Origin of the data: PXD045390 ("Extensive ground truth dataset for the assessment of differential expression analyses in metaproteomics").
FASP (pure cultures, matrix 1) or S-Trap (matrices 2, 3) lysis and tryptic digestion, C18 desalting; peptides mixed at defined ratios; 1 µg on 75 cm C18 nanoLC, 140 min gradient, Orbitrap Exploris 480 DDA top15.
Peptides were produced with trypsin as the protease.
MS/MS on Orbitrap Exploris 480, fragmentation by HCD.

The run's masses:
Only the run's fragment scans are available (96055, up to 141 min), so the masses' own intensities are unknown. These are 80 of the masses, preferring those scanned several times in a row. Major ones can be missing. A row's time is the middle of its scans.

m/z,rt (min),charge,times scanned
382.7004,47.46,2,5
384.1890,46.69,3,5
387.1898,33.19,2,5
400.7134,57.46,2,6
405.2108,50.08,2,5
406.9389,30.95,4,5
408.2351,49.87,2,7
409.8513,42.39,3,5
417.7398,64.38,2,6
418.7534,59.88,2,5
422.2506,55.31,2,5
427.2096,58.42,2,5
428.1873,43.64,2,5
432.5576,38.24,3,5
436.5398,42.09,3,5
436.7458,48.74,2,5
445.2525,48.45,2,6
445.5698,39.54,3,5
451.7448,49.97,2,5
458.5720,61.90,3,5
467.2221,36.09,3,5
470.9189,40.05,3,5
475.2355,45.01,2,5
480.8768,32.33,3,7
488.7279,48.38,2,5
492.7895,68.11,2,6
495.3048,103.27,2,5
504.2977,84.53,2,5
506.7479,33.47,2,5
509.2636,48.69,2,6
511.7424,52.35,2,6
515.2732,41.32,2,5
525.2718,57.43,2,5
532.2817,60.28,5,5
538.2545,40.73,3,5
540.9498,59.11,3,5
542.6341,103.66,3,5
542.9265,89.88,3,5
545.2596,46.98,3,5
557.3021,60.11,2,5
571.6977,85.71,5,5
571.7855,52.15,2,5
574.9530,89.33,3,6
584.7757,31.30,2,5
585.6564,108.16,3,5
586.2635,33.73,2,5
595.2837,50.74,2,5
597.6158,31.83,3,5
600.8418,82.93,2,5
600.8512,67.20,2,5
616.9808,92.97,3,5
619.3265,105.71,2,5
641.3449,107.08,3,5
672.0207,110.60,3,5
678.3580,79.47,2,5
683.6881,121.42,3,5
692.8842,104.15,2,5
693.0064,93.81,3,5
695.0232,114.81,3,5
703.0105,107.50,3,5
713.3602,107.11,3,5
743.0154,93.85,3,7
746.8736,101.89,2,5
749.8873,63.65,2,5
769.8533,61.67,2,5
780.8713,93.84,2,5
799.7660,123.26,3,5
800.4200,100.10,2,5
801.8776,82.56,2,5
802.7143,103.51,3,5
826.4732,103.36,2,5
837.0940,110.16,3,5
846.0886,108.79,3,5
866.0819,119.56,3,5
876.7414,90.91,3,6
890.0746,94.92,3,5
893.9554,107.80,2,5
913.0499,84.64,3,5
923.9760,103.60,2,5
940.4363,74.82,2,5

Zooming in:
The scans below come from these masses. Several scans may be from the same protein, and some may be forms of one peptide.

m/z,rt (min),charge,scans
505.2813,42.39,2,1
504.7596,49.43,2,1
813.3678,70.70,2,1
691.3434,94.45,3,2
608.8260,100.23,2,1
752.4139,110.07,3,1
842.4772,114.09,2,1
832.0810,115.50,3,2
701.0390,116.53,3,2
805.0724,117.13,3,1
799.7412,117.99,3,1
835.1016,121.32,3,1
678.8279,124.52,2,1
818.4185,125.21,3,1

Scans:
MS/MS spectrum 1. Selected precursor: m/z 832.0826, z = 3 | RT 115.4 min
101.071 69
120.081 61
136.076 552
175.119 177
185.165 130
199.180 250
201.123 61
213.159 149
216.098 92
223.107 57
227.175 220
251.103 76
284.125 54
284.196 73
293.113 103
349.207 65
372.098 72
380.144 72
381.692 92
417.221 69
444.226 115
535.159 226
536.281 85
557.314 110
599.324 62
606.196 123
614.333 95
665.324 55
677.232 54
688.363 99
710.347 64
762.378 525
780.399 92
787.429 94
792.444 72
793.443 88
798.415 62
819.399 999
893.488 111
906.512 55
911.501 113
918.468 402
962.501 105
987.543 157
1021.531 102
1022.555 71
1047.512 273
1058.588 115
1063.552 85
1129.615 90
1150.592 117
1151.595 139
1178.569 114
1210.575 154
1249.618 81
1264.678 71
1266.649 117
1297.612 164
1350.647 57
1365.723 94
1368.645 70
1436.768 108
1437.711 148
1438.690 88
Top hit: IVAC[Carbamidomethyl]LGPSISQASYEVGPEFVDR 0.99
Source protein: Purine nucleoside phosphorylase (RL3465, Q1MDM4, Rhizobium johnstonii)
Annotation:
101.071 69 imm. Q
120.081 61 imm. F
136.076 552 imm. Y
175.119 177 y1
185.165 130 a2
199.180 250 ?
201.123 61 internal SI
213.159 149 b2
216.098 92 internal SQ
223.107 57 internal SY-CO
227.175 220 ?
251.103 76 internal SY
284.125 54 internal GPE
284.196 73 b3
293.113 103 internal YE
349.207 65 ?
372.098 72 ?
380.144 72 internal SYE
381.692 92 y6++
417.221 69 ?
444.226 115 b4
535.159 226 ?
536.281 85 y4
557.314 110 b5
599.324 62 ?
606.196 123 ?
614.333 95 b6
665.324 55 y5
677.232 54 ?
688.363 99 ?
710.347 64 ?
762.378 525 y6
780.399 92 b8-H2O
787.429 94 ?
792.444 72 ?
793.443 88 ?
798.415 62 b8
819.399 999 y7
893.488 111 b9-H2O
906.512 55 ?
911.501 113 b9
918.468 402 y8
962.501 105 ?
987.543 157 ?
1021.531 102 ?
1022.555 71 ?
1047.512 273 y9
1058.588 115 ?
1063.552 85 ?
1129.615 90 ?
1150.592 117 ?
1151.595 139 ?
1178.569 114 ?
1210.575 154 y10
1249.618 81 ?
1264.678 71 ?
1266.649 117 b13-H2O
1297.612 164 y11
1350.647 57 y12-H2O
1365.723 94 ?
1368.645 70 y12
1436.768 108 ?
1437.711 148 ?
1438.690 88 ?

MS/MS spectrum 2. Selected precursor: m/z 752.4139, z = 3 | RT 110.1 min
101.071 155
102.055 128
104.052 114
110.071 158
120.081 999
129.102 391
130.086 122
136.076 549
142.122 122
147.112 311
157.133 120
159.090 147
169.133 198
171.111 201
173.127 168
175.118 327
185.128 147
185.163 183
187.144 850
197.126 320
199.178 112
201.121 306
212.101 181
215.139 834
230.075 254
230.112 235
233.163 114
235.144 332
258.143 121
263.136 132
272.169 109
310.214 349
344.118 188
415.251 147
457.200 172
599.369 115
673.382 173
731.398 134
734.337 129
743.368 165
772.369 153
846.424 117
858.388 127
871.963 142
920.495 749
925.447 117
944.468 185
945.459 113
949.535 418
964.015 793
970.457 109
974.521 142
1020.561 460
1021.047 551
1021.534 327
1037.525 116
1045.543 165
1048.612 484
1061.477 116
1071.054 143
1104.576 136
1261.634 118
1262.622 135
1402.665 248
Top hit: unknown

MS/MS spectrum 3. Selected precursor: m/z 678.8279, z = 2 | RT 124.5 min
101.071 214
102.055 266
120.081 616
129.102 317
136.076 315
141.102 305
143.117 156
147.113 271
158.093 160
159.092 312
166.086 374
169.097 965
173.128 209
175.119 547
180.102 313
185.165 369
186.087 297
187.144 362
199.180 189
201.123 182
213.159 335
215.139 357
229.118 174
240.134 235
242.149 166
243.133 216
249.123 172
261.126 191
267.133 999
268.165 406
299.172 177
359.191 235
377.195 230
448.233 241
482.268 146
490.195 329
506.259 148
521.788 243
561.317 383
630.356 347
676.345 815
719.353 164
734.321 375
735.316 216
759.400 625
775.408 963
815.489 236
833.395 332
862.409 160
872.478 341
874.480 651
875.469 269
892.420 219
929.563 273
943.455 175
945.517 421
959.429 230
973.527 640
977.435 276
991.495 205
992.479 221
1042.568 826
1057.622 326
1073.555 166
Top hit: no reliable match
Seems to contain ions of: VLMQDFTGVPAVVDLAAMR, 3+, precursor 678.36. Ions: y1 175.119, b2 213.159, y3 377.195, y4 448.233, y5 561.317, y6 676.345, y7 775.408, y8 874.480, b8 892.420, y9 945.517, b9 991.495, y10 1042.568

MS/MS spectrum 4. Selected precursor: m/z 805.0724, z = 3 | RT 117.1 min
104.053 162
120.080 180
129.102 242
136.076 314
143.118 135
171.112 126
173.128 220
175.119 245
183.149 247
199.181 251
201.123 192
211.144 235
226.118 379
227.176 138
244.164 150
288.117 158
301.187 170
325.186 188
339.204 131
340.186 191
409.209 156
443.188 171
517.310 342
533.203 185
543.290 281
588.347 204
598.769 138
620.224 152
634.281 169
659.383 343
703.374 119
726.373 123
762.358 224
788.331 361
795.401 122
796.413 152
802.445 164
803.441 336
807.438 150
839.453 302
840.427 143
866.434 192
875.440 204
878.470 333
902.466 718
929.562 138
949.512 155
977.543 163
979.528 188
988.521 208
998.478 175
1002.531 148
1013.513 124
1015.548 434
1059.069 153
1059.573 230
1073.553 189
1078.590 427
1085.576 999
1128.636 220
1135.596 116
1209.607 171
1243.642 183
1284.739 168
Top hit: M[Oxidation]QDAASPAPIESALLNEAAGATIR 0.90
Source protein: Purine nucleoside phosphorylase (RL3465, Q1MDM4, Rhizobium johnstonii)
Annotation:
104.053 162 imm. M
120.080 180 ?
129.102 242 ?
136.076 314 ?
143.118 135 ?
171.112 126 ?
173.128 220 ?
175.119 245 y1
183.149 247 ?
199.181 251 ?
201.123 192 ?
211.144 235 ?
226.118 379 ?
227.176 138 ?
244.164 150 ?
288.117 158 internal ESA
301.187 170 ?
325.186 188 ?
339.204 131 ?
340.186 191 internal PIE
409.209 156 ?
443.188 171 ?
517.310 342 y5
533.203 185 b5
543.290 281 ?
588.347 204 y6
598.769 138 ?
620.224 152 ?
634.281 169 ?
659.383 343 y7
703.374 119 ?
726.373 123 ?
762.358 224 ?
788.331 361 b8
795.401 122 ?
796.413 152 ?
802.445 164 ?
803.441 336 ?
807.438 150 ?
839.453 302 ?
840.427 143 ?
866.434 192 ?
875.440 204 ?
878.470 333 ?
902.466 718 y9
929.562 138 ?
949.512 155 ?
977.543 163 ?
979.528 188 ?
988.521 208 ?
998.478 175 ?
1002.531 148 ?
1013.513 124 ?
1015.548 434 y10
1059.069 153 ?
1059.573 230 ?
1073.553 189 ?
1078.590 427 ?
1085.576 999 ?
1128.636 220 y11
1135.596 116 ?
1209.607 171 ?
1243.642 183 ?
1284.739 168 ?
Probably mixed in: IIAQGQDIYAVSAPIIC[Carbamidomethyl]EAVQR, 3+, precursor 805.76. Ions: b2 227.176, y6 762.358, y7 875.440, y8 988.521, b9 1002.531, y9 1085.576, y11 1243.642

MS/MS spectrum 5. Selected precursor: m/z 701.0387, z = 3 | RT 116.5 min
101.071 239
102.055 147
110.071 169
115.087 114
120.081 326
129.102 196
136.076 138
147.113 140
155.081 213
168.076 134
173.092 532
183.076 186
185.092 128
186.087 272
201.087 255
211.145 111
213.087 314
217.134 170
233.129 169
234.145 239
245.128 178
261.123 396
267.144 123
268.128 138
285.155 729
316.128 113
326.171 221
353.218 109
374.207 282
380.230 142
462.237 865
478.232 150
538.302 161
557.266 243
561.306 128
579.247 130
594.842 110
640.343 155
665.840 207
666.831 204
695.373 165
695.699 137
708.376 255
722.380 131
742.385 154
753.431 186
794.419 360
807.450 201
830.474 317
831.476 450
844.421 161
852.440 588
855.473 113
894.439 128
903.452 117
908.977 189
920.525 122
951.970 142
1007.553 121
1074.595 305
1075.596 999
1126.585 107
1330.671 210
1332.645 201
Top hit: no reliable match

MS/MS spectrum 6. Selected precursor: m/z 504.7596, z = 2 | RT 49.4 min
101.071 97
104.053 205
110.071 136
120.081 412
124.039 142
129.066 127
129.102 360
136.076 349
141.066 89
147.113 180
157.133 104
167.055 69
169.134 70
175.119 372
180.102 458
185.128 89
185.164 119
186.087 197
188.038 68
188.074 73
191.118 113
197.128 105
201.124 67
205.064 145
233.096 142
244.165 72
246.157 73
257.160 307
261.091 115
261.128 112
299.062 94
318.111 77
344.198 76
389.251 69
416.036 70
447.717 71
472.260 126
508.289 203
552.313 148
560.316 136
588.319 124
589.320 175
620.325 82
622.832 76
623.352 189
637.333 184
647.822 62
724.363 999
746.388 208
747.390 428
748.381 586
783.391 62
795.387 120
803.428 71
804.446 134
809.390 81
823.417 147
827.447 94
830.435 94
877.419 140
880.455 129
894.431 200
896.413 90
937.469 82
Top hit: AGGVSEGLYR 0.65 / AGGVSEGIYR 0.35
I/L variants: identical fragment masses.
Source protein: Purine nucleoside phosphorylase (RL3465, Q1MDM4, Rhizobium johnstonii)
Annotation (top candidate):
101.071 97 a2
104.053 205 ?
110.071 136 ?
120.081 412 ?
124.039 142 ?
129.066 127 b2
129.102 360 ?
136.076 349 imm. Y
141.066 89 ?
147.113 180 ?
157.133 104 ?
167.055 69 ?
169.134 70 ?
175.119 372 y1
180.102 458 ?
185.128 89 ?
185.164 119 ?
186.087 197 b3
188.038 68 ?
188.074 73 ?
191.118 113 ?
197.128 105 ?
201.124 67 ?
205.064 145 ?
233.096 142 ?
244.165 72 ?
246.157 73 ?
257.160 307 ?
261.091 115 ?
261.128 112 ?
299.062 94 ?
318.111 77 ?
344.198 76 ?
389.251 69 ?
416.036 70 ?
447.717 71 ?
472.260 126 ?
508.289 203 y4
552.313 148 ?
560.316 136 ?
588.319 124 ?
589.320 175 ?
620.325 82 ?
622.832 76 ?
623.352 189 ?
637.333 184 y5
647.822 62 ?
724.363 999 y6
746.388 208 ?
747.390 428 ?
748.381 586 ?
783.391 62 ?
795.387 120 ?
803.428 71 ?
804.446 134 ?
809.390 81 ?
823.417 147 ?
827.447 94 ?
830.435 94 ?
877.419 140 ?
880.455 129 y8
894.431 200 ?
896.413 90 ?
937.469 82 y9

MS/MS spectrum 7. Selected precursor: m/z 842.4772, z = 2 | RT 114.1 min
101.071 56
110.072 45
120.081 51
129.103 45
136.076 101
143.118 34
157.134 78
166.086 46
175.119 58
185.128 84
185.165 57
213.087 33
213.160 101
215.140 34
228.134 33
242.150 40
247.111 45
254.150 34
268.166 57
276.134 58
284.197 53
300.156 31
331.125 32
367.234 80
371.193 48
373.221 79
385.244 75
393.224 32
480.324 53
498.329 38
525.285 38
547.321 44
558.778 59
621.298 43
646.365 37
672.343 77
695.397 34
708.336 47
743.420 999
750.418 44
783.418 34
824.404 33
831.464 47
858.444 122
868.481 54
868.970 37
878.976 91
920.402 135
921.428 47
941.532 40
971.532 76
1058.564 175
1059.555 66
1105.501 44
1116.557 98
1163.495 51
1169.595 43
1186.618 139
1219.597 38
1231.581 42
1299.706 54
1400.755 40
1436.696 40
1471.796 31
Top hit: VLATLQSLDPPGVFAR 0.99
Source protein: RNA polymerase sigma-54 factor (rpoN, Q1MM89, Rhizobium johnstonii)
Annotation:
101.071 56 imm. Q
110.072 45 ?
120.081 51 imm. F
129.103 45 ?
136.076 101 ?
143.118 34 ?
157.134 78 internal LA-CO
166.086 46 ?
175.119 58 y1
185.128 84 internal LA
185.165 57 a2
213.087 33 internal DP
213.160 101 b2
215.140 34 internal TL
228.134 33 ?
242.150 40 internal LQ
247.111 45 ?
254.150 34 internal PGV
268.166 57 ?
276.134 58 ?
284.197 53 b3
300.156 31 ?
331.125 32 ?
367.234 80 b4-H2O
371.193 48 ?
373.221 79 ?
385.244 75 b4
393.224 32 y3
480.324 53 ?
498.329 38 b5
525.285 38 ?
547.321 44 ?
558.778 59 ?
621.298 43 ?
646.365 37 y6
672.343 77 ?
695.397 34 ?
708.336 47 ?
743.420 999 y7
750.418 44 ?
783.418 34 ?
824.404 33 ?
831.464 47 ?
858.444 122 y8
868.481 54 ?
868.970 37 ?
878.976 91 ?
920.402 135 ?
921.428 47 ?
941.532 40 b9
971.532 76 y9
1058.564 175 y10
1059.555 66 ?
1105.501 44 ?
1116.557 98 ?
1163.495 51 ?
1169.595 43 y11-NH3
1186.618 139 y11
1219.597 38 ?
1231.581 42 ?
1299.706 54 y12
1400.755 40 y13
1436.696 40 ?
1471.796 31 y14

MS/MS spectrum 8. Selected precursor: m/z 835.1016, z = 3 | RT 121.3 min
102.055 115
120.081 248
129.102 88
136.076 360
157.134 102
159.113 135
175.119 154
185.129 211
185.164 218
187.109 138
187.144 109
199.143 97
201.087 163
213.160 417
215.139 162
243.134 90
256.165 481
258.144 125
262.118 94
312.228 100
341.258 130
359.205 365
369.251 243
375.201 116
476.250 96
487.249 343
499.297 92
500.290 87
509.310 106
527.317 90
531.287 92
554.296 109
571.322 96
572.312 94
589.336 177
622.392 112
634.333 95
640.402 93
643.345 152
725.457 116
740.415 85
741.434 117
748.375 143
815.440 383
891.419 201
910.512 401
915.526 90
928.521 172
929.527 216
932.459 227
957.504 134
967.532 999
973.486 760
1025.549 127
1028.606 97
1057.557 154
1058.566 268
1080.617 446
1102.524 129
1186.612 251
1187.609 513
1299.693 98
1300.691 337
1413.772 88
Top hit: VLVAGSLPPIFGSYEPQNFQPSR 0.90
Source protein: Methyltransferase (pRL100413, Q1M793, Rhizobium johnstonii)
Annotation:
102.055 115 imm. E
120.081 248 imm. F
129.102 88 ?
136.076 360 imm. Y
157.134 102 ?
159.113 135 ?
175.119 154 y1
185.129 211 ?
185.164 218 a2
187.109 138 ?
187.144 109 ?
199.143 97 ?
201.087 163 ?
213.160 417 b2
215.139 162 ?
243.134 90 ?
256.165 481 ?
258.144 125 internal GSL
262.118 94 ?
312.228 100 b3
341.258 130 ?
359.205 365 y3
369.251 243 ?
375.201 116 ?
476.250 96 ?
487.249 343 y8++
499.297 92 ?
500.290 87 ?
509.310 106 b6-H2O
527.317 90 b6
531.287 92 ?
554.296 109 ?
571.322 96 ?
572.312 94 ?
589.336 177 ?
622.392 112 b7-H2O
634.333 95 y5
640.402 93 b7
643.345 152 ?
725.457 116 ?
740.415 85 ?
741.434 117 ?
748.375 143 y6
815.440 383 ?
891.419 201 ?
910.512 401 ?
915.526 90 ?
928.521 172 ?
929.527 216 ?
932.459 227 y16++
957.504 134 ?
967.532 999 ?
973.486 760 y8
1025.549 127 ?
1028.606 97 ?
1057.557 154 ?
1058.566 268 ?
1080.617 446 ?
1102.524 129 y9
1186.612 251 ?
1187.609 513 ?
1299.693 98 ?
1300.691 337 ?
1413.772 88 ?
Probably mixed in: LAALLEELGNLNLER, 2+, precursor 834.47. Ions: b2 185.129, b3 256.165, b4 369.251, y4 531.287, b7 740.415, y7 815.440, y8 928.521, y10 1186.612, y11 1299.693

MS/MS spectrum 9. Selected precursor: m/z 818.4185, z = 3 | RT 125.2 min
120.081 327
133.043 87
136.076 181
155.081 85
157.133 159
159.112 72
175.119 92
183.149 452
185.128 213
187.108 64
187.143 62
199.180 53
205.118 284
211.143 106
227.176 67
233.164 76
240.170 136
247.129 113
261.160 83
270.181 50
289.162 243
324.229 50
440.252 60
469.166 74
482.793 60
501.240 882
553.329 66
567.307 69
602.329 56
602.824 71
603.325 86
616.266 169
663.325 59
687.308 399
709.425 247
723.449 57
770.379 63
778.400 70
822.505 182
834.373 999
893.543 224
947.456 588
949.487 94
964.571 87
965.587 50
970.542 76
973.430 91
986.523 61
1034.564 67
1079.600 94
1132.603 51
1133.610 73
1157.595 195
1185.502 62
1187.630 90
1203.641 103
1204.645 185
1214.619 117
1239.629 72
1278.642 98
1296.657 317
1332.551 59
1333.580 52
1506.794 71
Top hit: TPGIALGVLAADC[Carbamidomethyl]GPILFADPDNR 0.99
Source protein: Purine nucleoside phosphorylase (RL3465, Q1MDM4, Rhizobium johnstonii)
Annotation:
120.081 327 imm. F
133.043 87 imm. C(cam)
136.076 181 ?
155.081 85 internal PG
157.133 159 internal IA-CO
159.112 72 ?
175.119 92 y1
183.149 452 internal PI-CO
185.128 213 internal IA
187.108 64 ?
187.143 62 ?
199.180 53 internal IL-CO
205.118 284 ?
211.143 106 internal PI
227.176 67 internal IL
233.164 76 internal LF-CO
240.170 136 ?
247.129 113 ?
261.160 83 internal LF
270.181 50 internal LGV
289.162 243 y2
324.229 50 internal PIL
440.252 60 b5
469.166 74 ?
482.793 60 ?
501.240 882 y4
553.329 66 b6
567.307 69 ?
602.329 56 ?
602.824 71 ?
603.325 86 ?
616.266 169 y5
663.325 59 ?
687.308 399 y6
709.425 247 b8
723.449 57 ?
770.379 63 ?
778.400 70 ?
822.505 182 b9
834.373 999 y7
893.543 224 b10
947.456 588 y8
949.487 94 ?
964.571 87 b11
965.587 50 ?
970.542 76 ?
973.430 91 ?
986.523 61 ?
1034.564 67 ?
1079.600 94 b12
1132.603 51 ?
1133.610 73 ?
1157.595 195 y10
1185.502 62 ?
1187.630 90 ?
1203.641 103 ?
1204.645 185 ?
1214.619 117 y11
1239.629 72 b13
1278.642 98 b14-H2O
1296.657 317 b14
1332.551 59 ?
1333.580 52 ?
1506.794 71 b16

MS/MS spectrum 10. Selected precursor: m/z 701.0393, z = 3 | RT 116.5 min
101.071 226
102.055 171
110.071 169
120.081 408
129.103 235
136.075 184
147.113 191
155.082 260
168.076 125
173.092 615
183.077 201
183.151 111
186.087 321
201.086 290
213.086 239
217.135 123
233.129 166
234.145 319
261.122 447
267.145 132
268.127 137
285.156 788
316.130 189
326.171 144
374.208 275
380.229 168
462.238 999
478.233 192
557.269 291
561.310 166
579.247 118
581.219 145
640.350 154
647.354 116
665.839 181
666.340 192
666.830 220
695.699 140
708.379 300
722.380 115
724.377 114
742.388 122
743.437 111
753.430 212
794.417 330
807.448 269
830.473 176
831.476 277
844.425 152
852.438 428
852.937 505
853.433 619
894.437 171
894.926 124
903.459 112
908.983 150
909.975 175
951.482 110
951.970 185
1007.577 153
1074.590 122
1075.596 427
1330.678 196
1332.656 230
Top hit: no confident match

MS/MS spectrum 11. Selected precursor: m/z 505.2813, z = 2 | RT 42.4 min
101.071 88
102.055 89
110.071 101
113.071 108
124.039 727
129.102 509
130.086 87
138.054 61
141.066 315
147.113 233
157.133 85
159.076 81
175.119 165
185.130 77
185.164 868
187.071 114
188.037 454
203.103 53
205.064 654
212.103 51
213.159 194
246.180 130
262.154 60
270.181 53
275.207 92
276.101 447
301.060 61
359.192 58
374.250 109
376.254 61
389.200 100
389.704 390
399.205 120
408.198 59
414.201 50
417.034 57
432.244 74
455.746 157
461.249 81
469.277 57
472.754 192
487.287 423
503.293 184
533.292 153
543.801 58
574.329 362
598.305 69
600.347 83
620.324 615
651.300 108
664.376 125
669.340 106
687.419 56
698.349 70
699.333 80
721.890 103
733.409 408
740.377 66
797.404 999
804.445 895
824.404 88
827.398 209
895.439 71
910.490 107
Top hit: VIGAAHAGWK 0.95
Source protein: Purine nucleoside phosphorylase (RL3465, Q1MDM4, Rhizobium johnstonii)
Annotation:
101.071 88 ?
102.055 89 ?
110.071 101 imm. H
113.071 108 ?
124.039 727 ?
129.102 509 y1-H2O
130.086 87 y1-NH3
138.054 61 ?
141.066 315 ?
147.113 233 y1
157.133 85 ?
159.076 81 ?
175.119 165 ?
185.130 77 ?
185.164 868 a2
187.071 114 ?
188.037 454 ?
203.103 53 ?
205.064 654 ?
212.103 51 ?
213.159 194 b2
246.180 130 ?
262.154 60 ?
270.181 53 b3
275.207 92 ?
276.101 447 ?
301.060 61 ?
359.192 58 ?
374.250 109 ?
376.254 61 ?
389.200 100 ?
389.704 390 ?
399.205 120 y8++
408.198 59 ?
414.201 50 ?
417.034 57 ?
432.244 74 ?
455.746 157 y9++
461.249 81 y4
469.277 57 ?
472.754 192 ?
487.287 423 ?
503.293 184 ?
533.292 153 ?
543.801 58 ?
574.329 362 ?
598.305 69 y5
600.347 83 ?
620.324 615 ?
651.300 108 ?
664.376 125 ?
669.340 106 y6
687.419 56 ?
698.349 70 ?
699.333 80 ?
721.890 103 ?
733.409 408 ?
740.377 66 y7
797.404 999 y8
804.445 895 ?
824.404 88 ?
827.398 209 ?
895.439 71 ?
910.490 107 y9
Probably mixed in: GM[Oxidation]ALSTGEVK, 2+, precursor 504.76. Ions: b2 205.064, y2 246.180, b3 276.101, y4 432.244, y5 533.292, y6 620.324, y7 733.409, y8 804.445

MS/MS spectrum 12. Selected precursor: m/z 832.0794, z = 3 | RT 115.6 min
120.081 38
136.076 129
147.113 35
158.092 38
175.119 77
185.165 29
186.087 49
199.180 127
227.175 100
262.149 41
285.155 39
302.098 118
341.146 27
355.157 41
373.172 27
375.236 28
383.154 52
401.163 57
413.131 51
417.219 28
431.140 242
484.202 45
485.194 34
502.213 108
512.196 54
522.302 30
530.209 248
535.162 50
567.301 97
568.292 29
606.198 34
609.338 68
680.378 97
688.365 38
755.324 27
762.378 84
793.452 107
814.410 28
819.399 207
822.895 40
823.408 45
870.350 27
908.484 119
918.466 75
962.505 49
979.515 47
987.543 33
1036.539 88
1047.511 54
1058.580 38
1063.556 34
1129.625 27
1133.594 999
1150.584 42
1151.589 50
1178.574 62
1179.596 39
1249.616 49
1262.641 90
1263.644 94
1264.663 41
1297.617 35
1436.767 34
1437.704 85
The same precursor as scan 1 and at about the same time. Shared peaks include scan 1's y1, y6, y7, y8, y9 and y11.
Top hit: IVAC[Carbamidomethyl]LGPSISQASYEVGPEFVDR 0.90
Source protein: Purine nucleoside phosphorylase (RL3465, Q1MDM4, Rhizobium johnstonii)
Annotation:
120.081 38 imm. F
136.076 129 imm. Y
147.113 35 ?
158.092 38 y1-NH3
175.119 77 y1
185.165 29 a2
186.087 49 ?
199.180 127 ?
227.175 100 ?
262.149 41 ?
285.155 39 ?
302.098 118 ?
341.146 27 ?
355.157 41 ?
373.172 27 ?
375.236 28 ?
383.154 52 ?
401.163 57 ?
413.131 51 ?
417.219 28 ?
431.140 242 ?
484.202 45 ?
485.194 34 ?
502.213 108 ?
512.196 54 ?
522.302 30 ?
530.209 248 ?
535.162 50 ?
567.301 97 ?
568.292 29 ?
606.198 34 ?
609.338 68 ?
680.378 97 ?
688.365 38 ?
755.324 27 ?
762.378 84 y6
793.452 107 ?
814.410 28 ?
819.399 207 y7
822.895 40 ?
823.408 45 ?
870.350 27 ?
908.484 119 ?
918.466 75 y8
962.505 49 ?
979.515 47 ?
987.543 33 ?
1036.539 88 ?
1047.511 54 y9
1058.580 38 ?
1063.556 34 ?
1129.625 27 ?
1133.594 999 ?
1150.584 42 ?
1151.589 50 ?
1178.574 62 ?
1179.596 39 ?
1249.616 49 ?
1262.641 90 ?
1263.644 94 ?
1264.663 41 ?
1297.617 35 y11
1436.767 34 ?
1437.704 85 ?

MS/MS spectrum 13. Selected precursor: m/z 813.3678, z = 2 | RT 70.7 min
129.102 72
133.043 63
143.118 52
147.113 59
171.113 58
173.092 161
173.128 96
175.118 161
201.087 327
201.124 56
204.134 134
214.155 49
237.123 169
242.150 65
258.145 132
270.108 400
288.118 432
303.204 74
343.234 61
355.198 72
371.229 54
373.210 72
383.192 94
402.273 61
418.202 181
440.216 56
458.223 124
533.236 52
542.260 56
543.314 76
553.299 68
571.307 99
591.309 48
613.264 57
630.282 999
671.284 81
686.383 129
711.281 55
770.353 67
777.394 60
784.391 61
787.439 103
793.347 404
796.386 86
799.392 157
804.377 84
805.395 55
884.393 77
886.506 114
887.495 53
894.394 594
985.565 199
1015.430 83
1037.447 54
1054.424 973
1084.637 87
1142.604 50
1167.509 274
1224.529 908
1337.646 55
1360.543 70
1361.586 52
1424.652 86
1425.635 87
Top hit: AESLGLC[Carbamidomethyl]TYPDNER via the M+1 peak 0.99
Source protein: Purine nucleoside phosphorylase (RL3465, Q1MDM4, Rhizobium johnstonii)
Annotation:
129.102 72 ?
133.043 63 imm. C(cam)
143.118 52 internal LG-CO
147.113 59 ?
171.113 58 internal LG
173.092 161 a2
173.128 96 internal SL-CO
175.118 161 y1
201.087 327 b2
201.124 56 internal SL
204.134 134 ?
214.155 49 ?
237.123 169 ?
242.150 65 ?
258.145 132 internal SLG
270.108 400 b3-H2O
288.118 432 b3
303.204 74 ?
343.234 61 ?
355.198 72 ?
371.229 54 internal SLGL
373.210 72 ?
383.192 94 b4-H2O
402.273 61 ?
418.202 181 y3
440.216 56 b5-H2O
458.223 124 b5
533.236 52 y4
542.260 56 ?
543.314 76 a6
553.299 68 b6-H2O
571.307 99 b6
591.309 48 ?
613.264 57 ?
630.282 999 y5
671.284 81 ?
686.383 129 ?
711.281 55 ?
770.353 67 ?
777.394 60 ?
784.391 61 ?
787.439 103 ?
793.347 404 y6
796.386 86 ?
799.392 157 ?
804.377 84 ?
805.395 55 ?
884.393 77 ?
886.506 114 ?
887.495 53 ?
894.394 594 y7
985.565 199 ?
1015.430 83 ?
1037.447 54 ?
1054.424 973 y8
1084.637 87 ?
1142.604 50 ?
1167.509 274 y9
1224.529 908 y10
1337.646 55 ?
1360.543 70 ?
1361.586 52 ?
1424.652 86 y12
1425.635 87 ?

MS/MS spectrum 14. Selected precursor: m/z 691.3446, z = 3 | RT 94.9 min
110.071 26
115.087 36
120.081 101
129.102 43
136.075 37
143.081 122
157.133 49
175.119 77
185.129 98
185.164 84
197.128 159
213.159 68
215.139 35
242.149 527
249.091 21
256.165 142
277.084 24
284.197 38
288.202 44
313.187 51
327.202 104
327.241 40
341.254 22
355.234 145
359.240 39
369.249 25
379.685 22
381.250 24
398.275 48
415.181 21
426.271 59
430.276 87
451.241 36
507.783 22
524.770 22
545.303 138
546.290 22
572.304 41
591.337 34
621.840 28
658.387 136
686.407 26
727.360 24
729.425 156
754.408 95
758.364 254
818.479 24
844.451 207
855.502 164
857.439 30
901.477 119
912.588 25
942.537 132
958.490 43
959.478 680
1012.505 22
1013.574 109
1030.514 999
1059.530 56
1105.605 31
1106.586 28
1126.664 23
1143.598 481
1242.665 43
Top hit: unknown
Seems to contain ions of: IAALASPGQLLATR, 2+, precursor 691.41. Ions: y1 175.119, b2 185.129, b3 256.165, b4 369.249, y8 855.502, y9 942.537, y10 1013.574, y11 1126.664

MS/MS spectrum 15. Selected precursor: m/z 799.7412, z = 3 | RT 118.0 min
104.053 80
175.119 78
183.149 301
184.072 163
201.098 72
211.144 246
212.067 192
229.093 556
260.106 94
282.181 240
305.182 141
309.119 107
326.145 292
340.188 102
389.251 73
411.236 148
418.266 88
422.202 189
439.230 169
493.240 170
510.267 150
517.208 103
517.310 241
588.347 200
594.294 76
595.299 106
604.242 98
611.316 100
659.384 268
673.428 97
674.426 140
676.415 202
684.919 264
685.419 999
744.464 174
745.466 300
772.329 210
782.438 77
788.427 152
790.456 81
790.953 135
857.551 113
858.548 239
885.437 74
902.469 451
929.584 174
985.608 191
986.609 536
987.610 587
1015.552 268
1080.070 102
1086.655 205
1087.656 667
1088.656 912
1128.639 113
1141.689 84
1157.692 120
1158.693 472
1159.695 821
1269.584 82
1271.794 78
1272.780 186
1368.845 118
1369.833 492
Compared with scan 4, the neutral mass is about 15.99 Da lighter. Shared peaks include that scan's y1, y5, y6, y7, y9, y10 and y11. Shifted by that mass: that scan's b5 to 517.208, b8 to 772.329.
Top hit: MQDAASPAPIESALLNEAAGATIR 0.99
Source protein: Purine nucleoside phosphorylase (RL3465, Q1MDM4, Rhizobium johnstonii)
Annotation:
104.053 80 imm. M
175.119 78 y1
183.149 301 ?
184.072 163 ?
201.098 72 ?
211.144 246 ?
212.067 192 ?
229.093 556 ?
260.106 94 b2
282.181 240 ?
305.182 141 ?
309.119 107 ?
326.145 292 ?
340.188 102 ?
389.251 73 y3
411.236 148 ?
418.266 88 ?
422.202 189 ?
439.230 169 ?
493.240 170 ?
510.267 150 ?
517.208 103 b5
517.310 241 y5
588.347 200 y6
594.294 76 ?
595.299 106 ?
604.242 98 b6
611.316 100 ?
659.384 268 y7
673.428 97 ?
674.426 140 ?
676.415 202 ?
684.919 264 ?
685.419 999 ?
744.464 174 ?
745.466 300 ?
772.329 210 b8
782.438 77 ?
788.427 152 y8
790.456 81 ?
790.953 135 ?
857.551 113 ?
858.548 239 ?
885.437 74 y9-NH3
902.469 451 y9
929.584 174 ?
985.608 191 ?
986.609 536 ?
987.610 587 ?
1015.552 268 y10
1080.070 102 ?
1086.655 205 ?
1087.656 667 ?
1088.656 912 ?
1128.639 113 y11
1141.689 84 ?
1157.692 120 ?
1158.693 472 ?
1159.695 821 ?
1269.584 82 b13
1271.794 78 ?
1272.780 186 ?
1368.845 118 ?
1369.833 492 ?
Probably mixed in: NNPLATGAIAAALLGTK, 2+, precursor 798.46. Ions: b2 229.093, y3 305.182, b3 326.145, y4 418.266, b4 439.230, b5 510.267, b6 611.316, y7 673.428, y8 744.464, y9 857.551, y11 985.608, y12 1086.655, y13 1157.692

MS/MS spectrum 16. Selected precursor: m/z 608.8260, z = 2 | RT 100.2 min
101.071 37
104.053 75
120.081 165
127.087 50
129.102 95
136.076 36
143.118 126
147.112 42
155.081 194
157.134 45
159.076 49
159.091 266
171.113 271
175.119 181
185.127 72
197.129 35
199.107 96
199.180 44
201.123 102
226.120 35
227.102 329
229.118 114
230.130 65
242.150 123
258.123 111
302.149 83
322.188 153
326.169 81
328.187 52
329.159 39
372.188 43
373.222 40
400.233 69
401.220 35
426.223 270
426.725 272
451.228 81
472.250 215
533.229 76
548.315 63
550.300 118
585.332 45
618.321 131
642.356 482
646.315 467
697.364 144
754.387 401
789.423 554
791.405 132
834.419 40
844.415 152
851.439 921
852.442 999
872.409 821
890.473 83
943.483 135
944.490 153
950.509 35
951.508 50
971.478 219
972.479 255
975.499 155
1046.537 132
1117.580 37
Top hit: VAAWFGLPAER 0.99
Source protein: Purine nucleoside phosphorylase (RL3465, Q1MDM4, Rhizobium johnstonii)
Annotation:
101.071 37 ?
104.053 75 ?
120.081 165 imm. F
127.087 50 ?
129.102 95 ?
136.076 36 ?
143.118 126 a2
147.112 42 ?
155.081 194 ?
157.134 45 ?
159.076 49 ?
159.091 266 imm. W
171.113 271 b2
175.119 181 y1
185.127 72 ?
197.129 35 ?
199.107 96 ?
199.180 44 ?
201.123 102 ?
226.120 35 ?
227.102 329 ?
229.118 114 ?
230.130 65 ?
242.150 123 b3
258.123 111 ?
302.149 83 ?
322.188 153 ?
326.169 81 ?
328.187 52 ?
329.159 39 internal AAW
372.188 43 ?
373.222 40 ?
400.233 69 ?
401.220 35 ?
426.223 270 ?
426.725 272 ?
451.228 81 ?
472.250 215 y4
533.229 76 ?
548.315 63 ?
550.300 118 ?
585.332 45 y5
618.321 131 ?
642.356 482 y6
646.315 467 ?
697.364 144 ?
754.387 401 ?
789.423 554 y7
791.405 132 ?
834.419 40 ?
844.415 152 ?
851.439 921 ?
852.442 999 ?
872.409 821 ?
890.473 83 ?
943.483 135 ?
944.490 153 ?
950.509 35 ?
951.508 50 ?
971.478 219 ?
972.479 255 ?
975.499 155 y8
1046.537 132 y9
1117.580 37 y10
Probably mixed in: SRDSSLPEVPGFVEFR, 3+, precursor 607.97. Ions: y2 322.188, y3 451.228, b5 533.229, y4 550.300, b6 646.315, y5 697.364, y6 754.387, y7 851.439, b8 872.409, y8 950.509, b9 971.478

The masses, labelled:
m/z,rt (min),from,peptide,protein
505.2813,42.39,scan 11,VIGAAHAGWK,Purine nucleoside phosphorylase (Q1MDM4)
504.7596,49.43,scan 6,AGGVSEGLYR (I or L uncertain),Purine nucleoside phosphorylase (Q1MDM4)
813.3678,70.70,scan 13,AESLGLC[Carbamidomethyl]TYPDNER via the M+1 peak,Purine nucleoside phosphorylase (Q1MDM4)
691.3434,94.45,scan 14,unlabelled,-
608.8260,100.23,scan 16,VAAWFGLPAER,Purine nucleoside phosphorylase (Q1MDM4)
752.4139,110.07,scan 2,unlabelled,-
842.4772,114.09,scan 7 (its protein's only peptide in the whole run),VLATLQSLDPPGVFAR,rpoN (rests on one peptide)
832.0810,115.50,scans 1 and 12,IVAC[Carbamidomethyl]LGPSISQASYEVGPEFVDR,Purine nucleoside phosphorylase (Q1MDM4)
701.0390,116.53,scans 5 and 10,unlabelled,-
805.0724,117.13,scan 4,M[Oxidation]QDAASPAPIESALLNEAAGATIR,Purine nucleoside phosphorylase (Q1MDM4)
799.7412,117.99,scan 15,MQDAASPAPIESALLNEAAGATIR,Purine nucleoside phosphorylase (Q1MDM4)
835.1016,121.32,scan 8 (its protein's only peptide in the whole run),VLVAGSLPPIFGSYEPQNFQPSR,Methyltransferase (Q1M793) (rests on one peptide)
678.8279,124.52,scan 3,unlabelled,-
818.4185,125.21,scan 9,TPGIALGVLAADC[Carbamidomethyl]GPILFADPDNR,Purine nucleoside phosphorylase (Q1MDM4)

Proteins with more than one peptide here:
- Scans 1, 4, 6, 9, 11, 12, 13, 15 and 16: 7 peptides of Purine nucleoside phosphorylase (RL3465, Q1MDM4, Rhizobium johnstonii). These scans cover residues 1-24, 31-40, 62-72, 105-138, 162-184 and 224-237 of its 264 residues.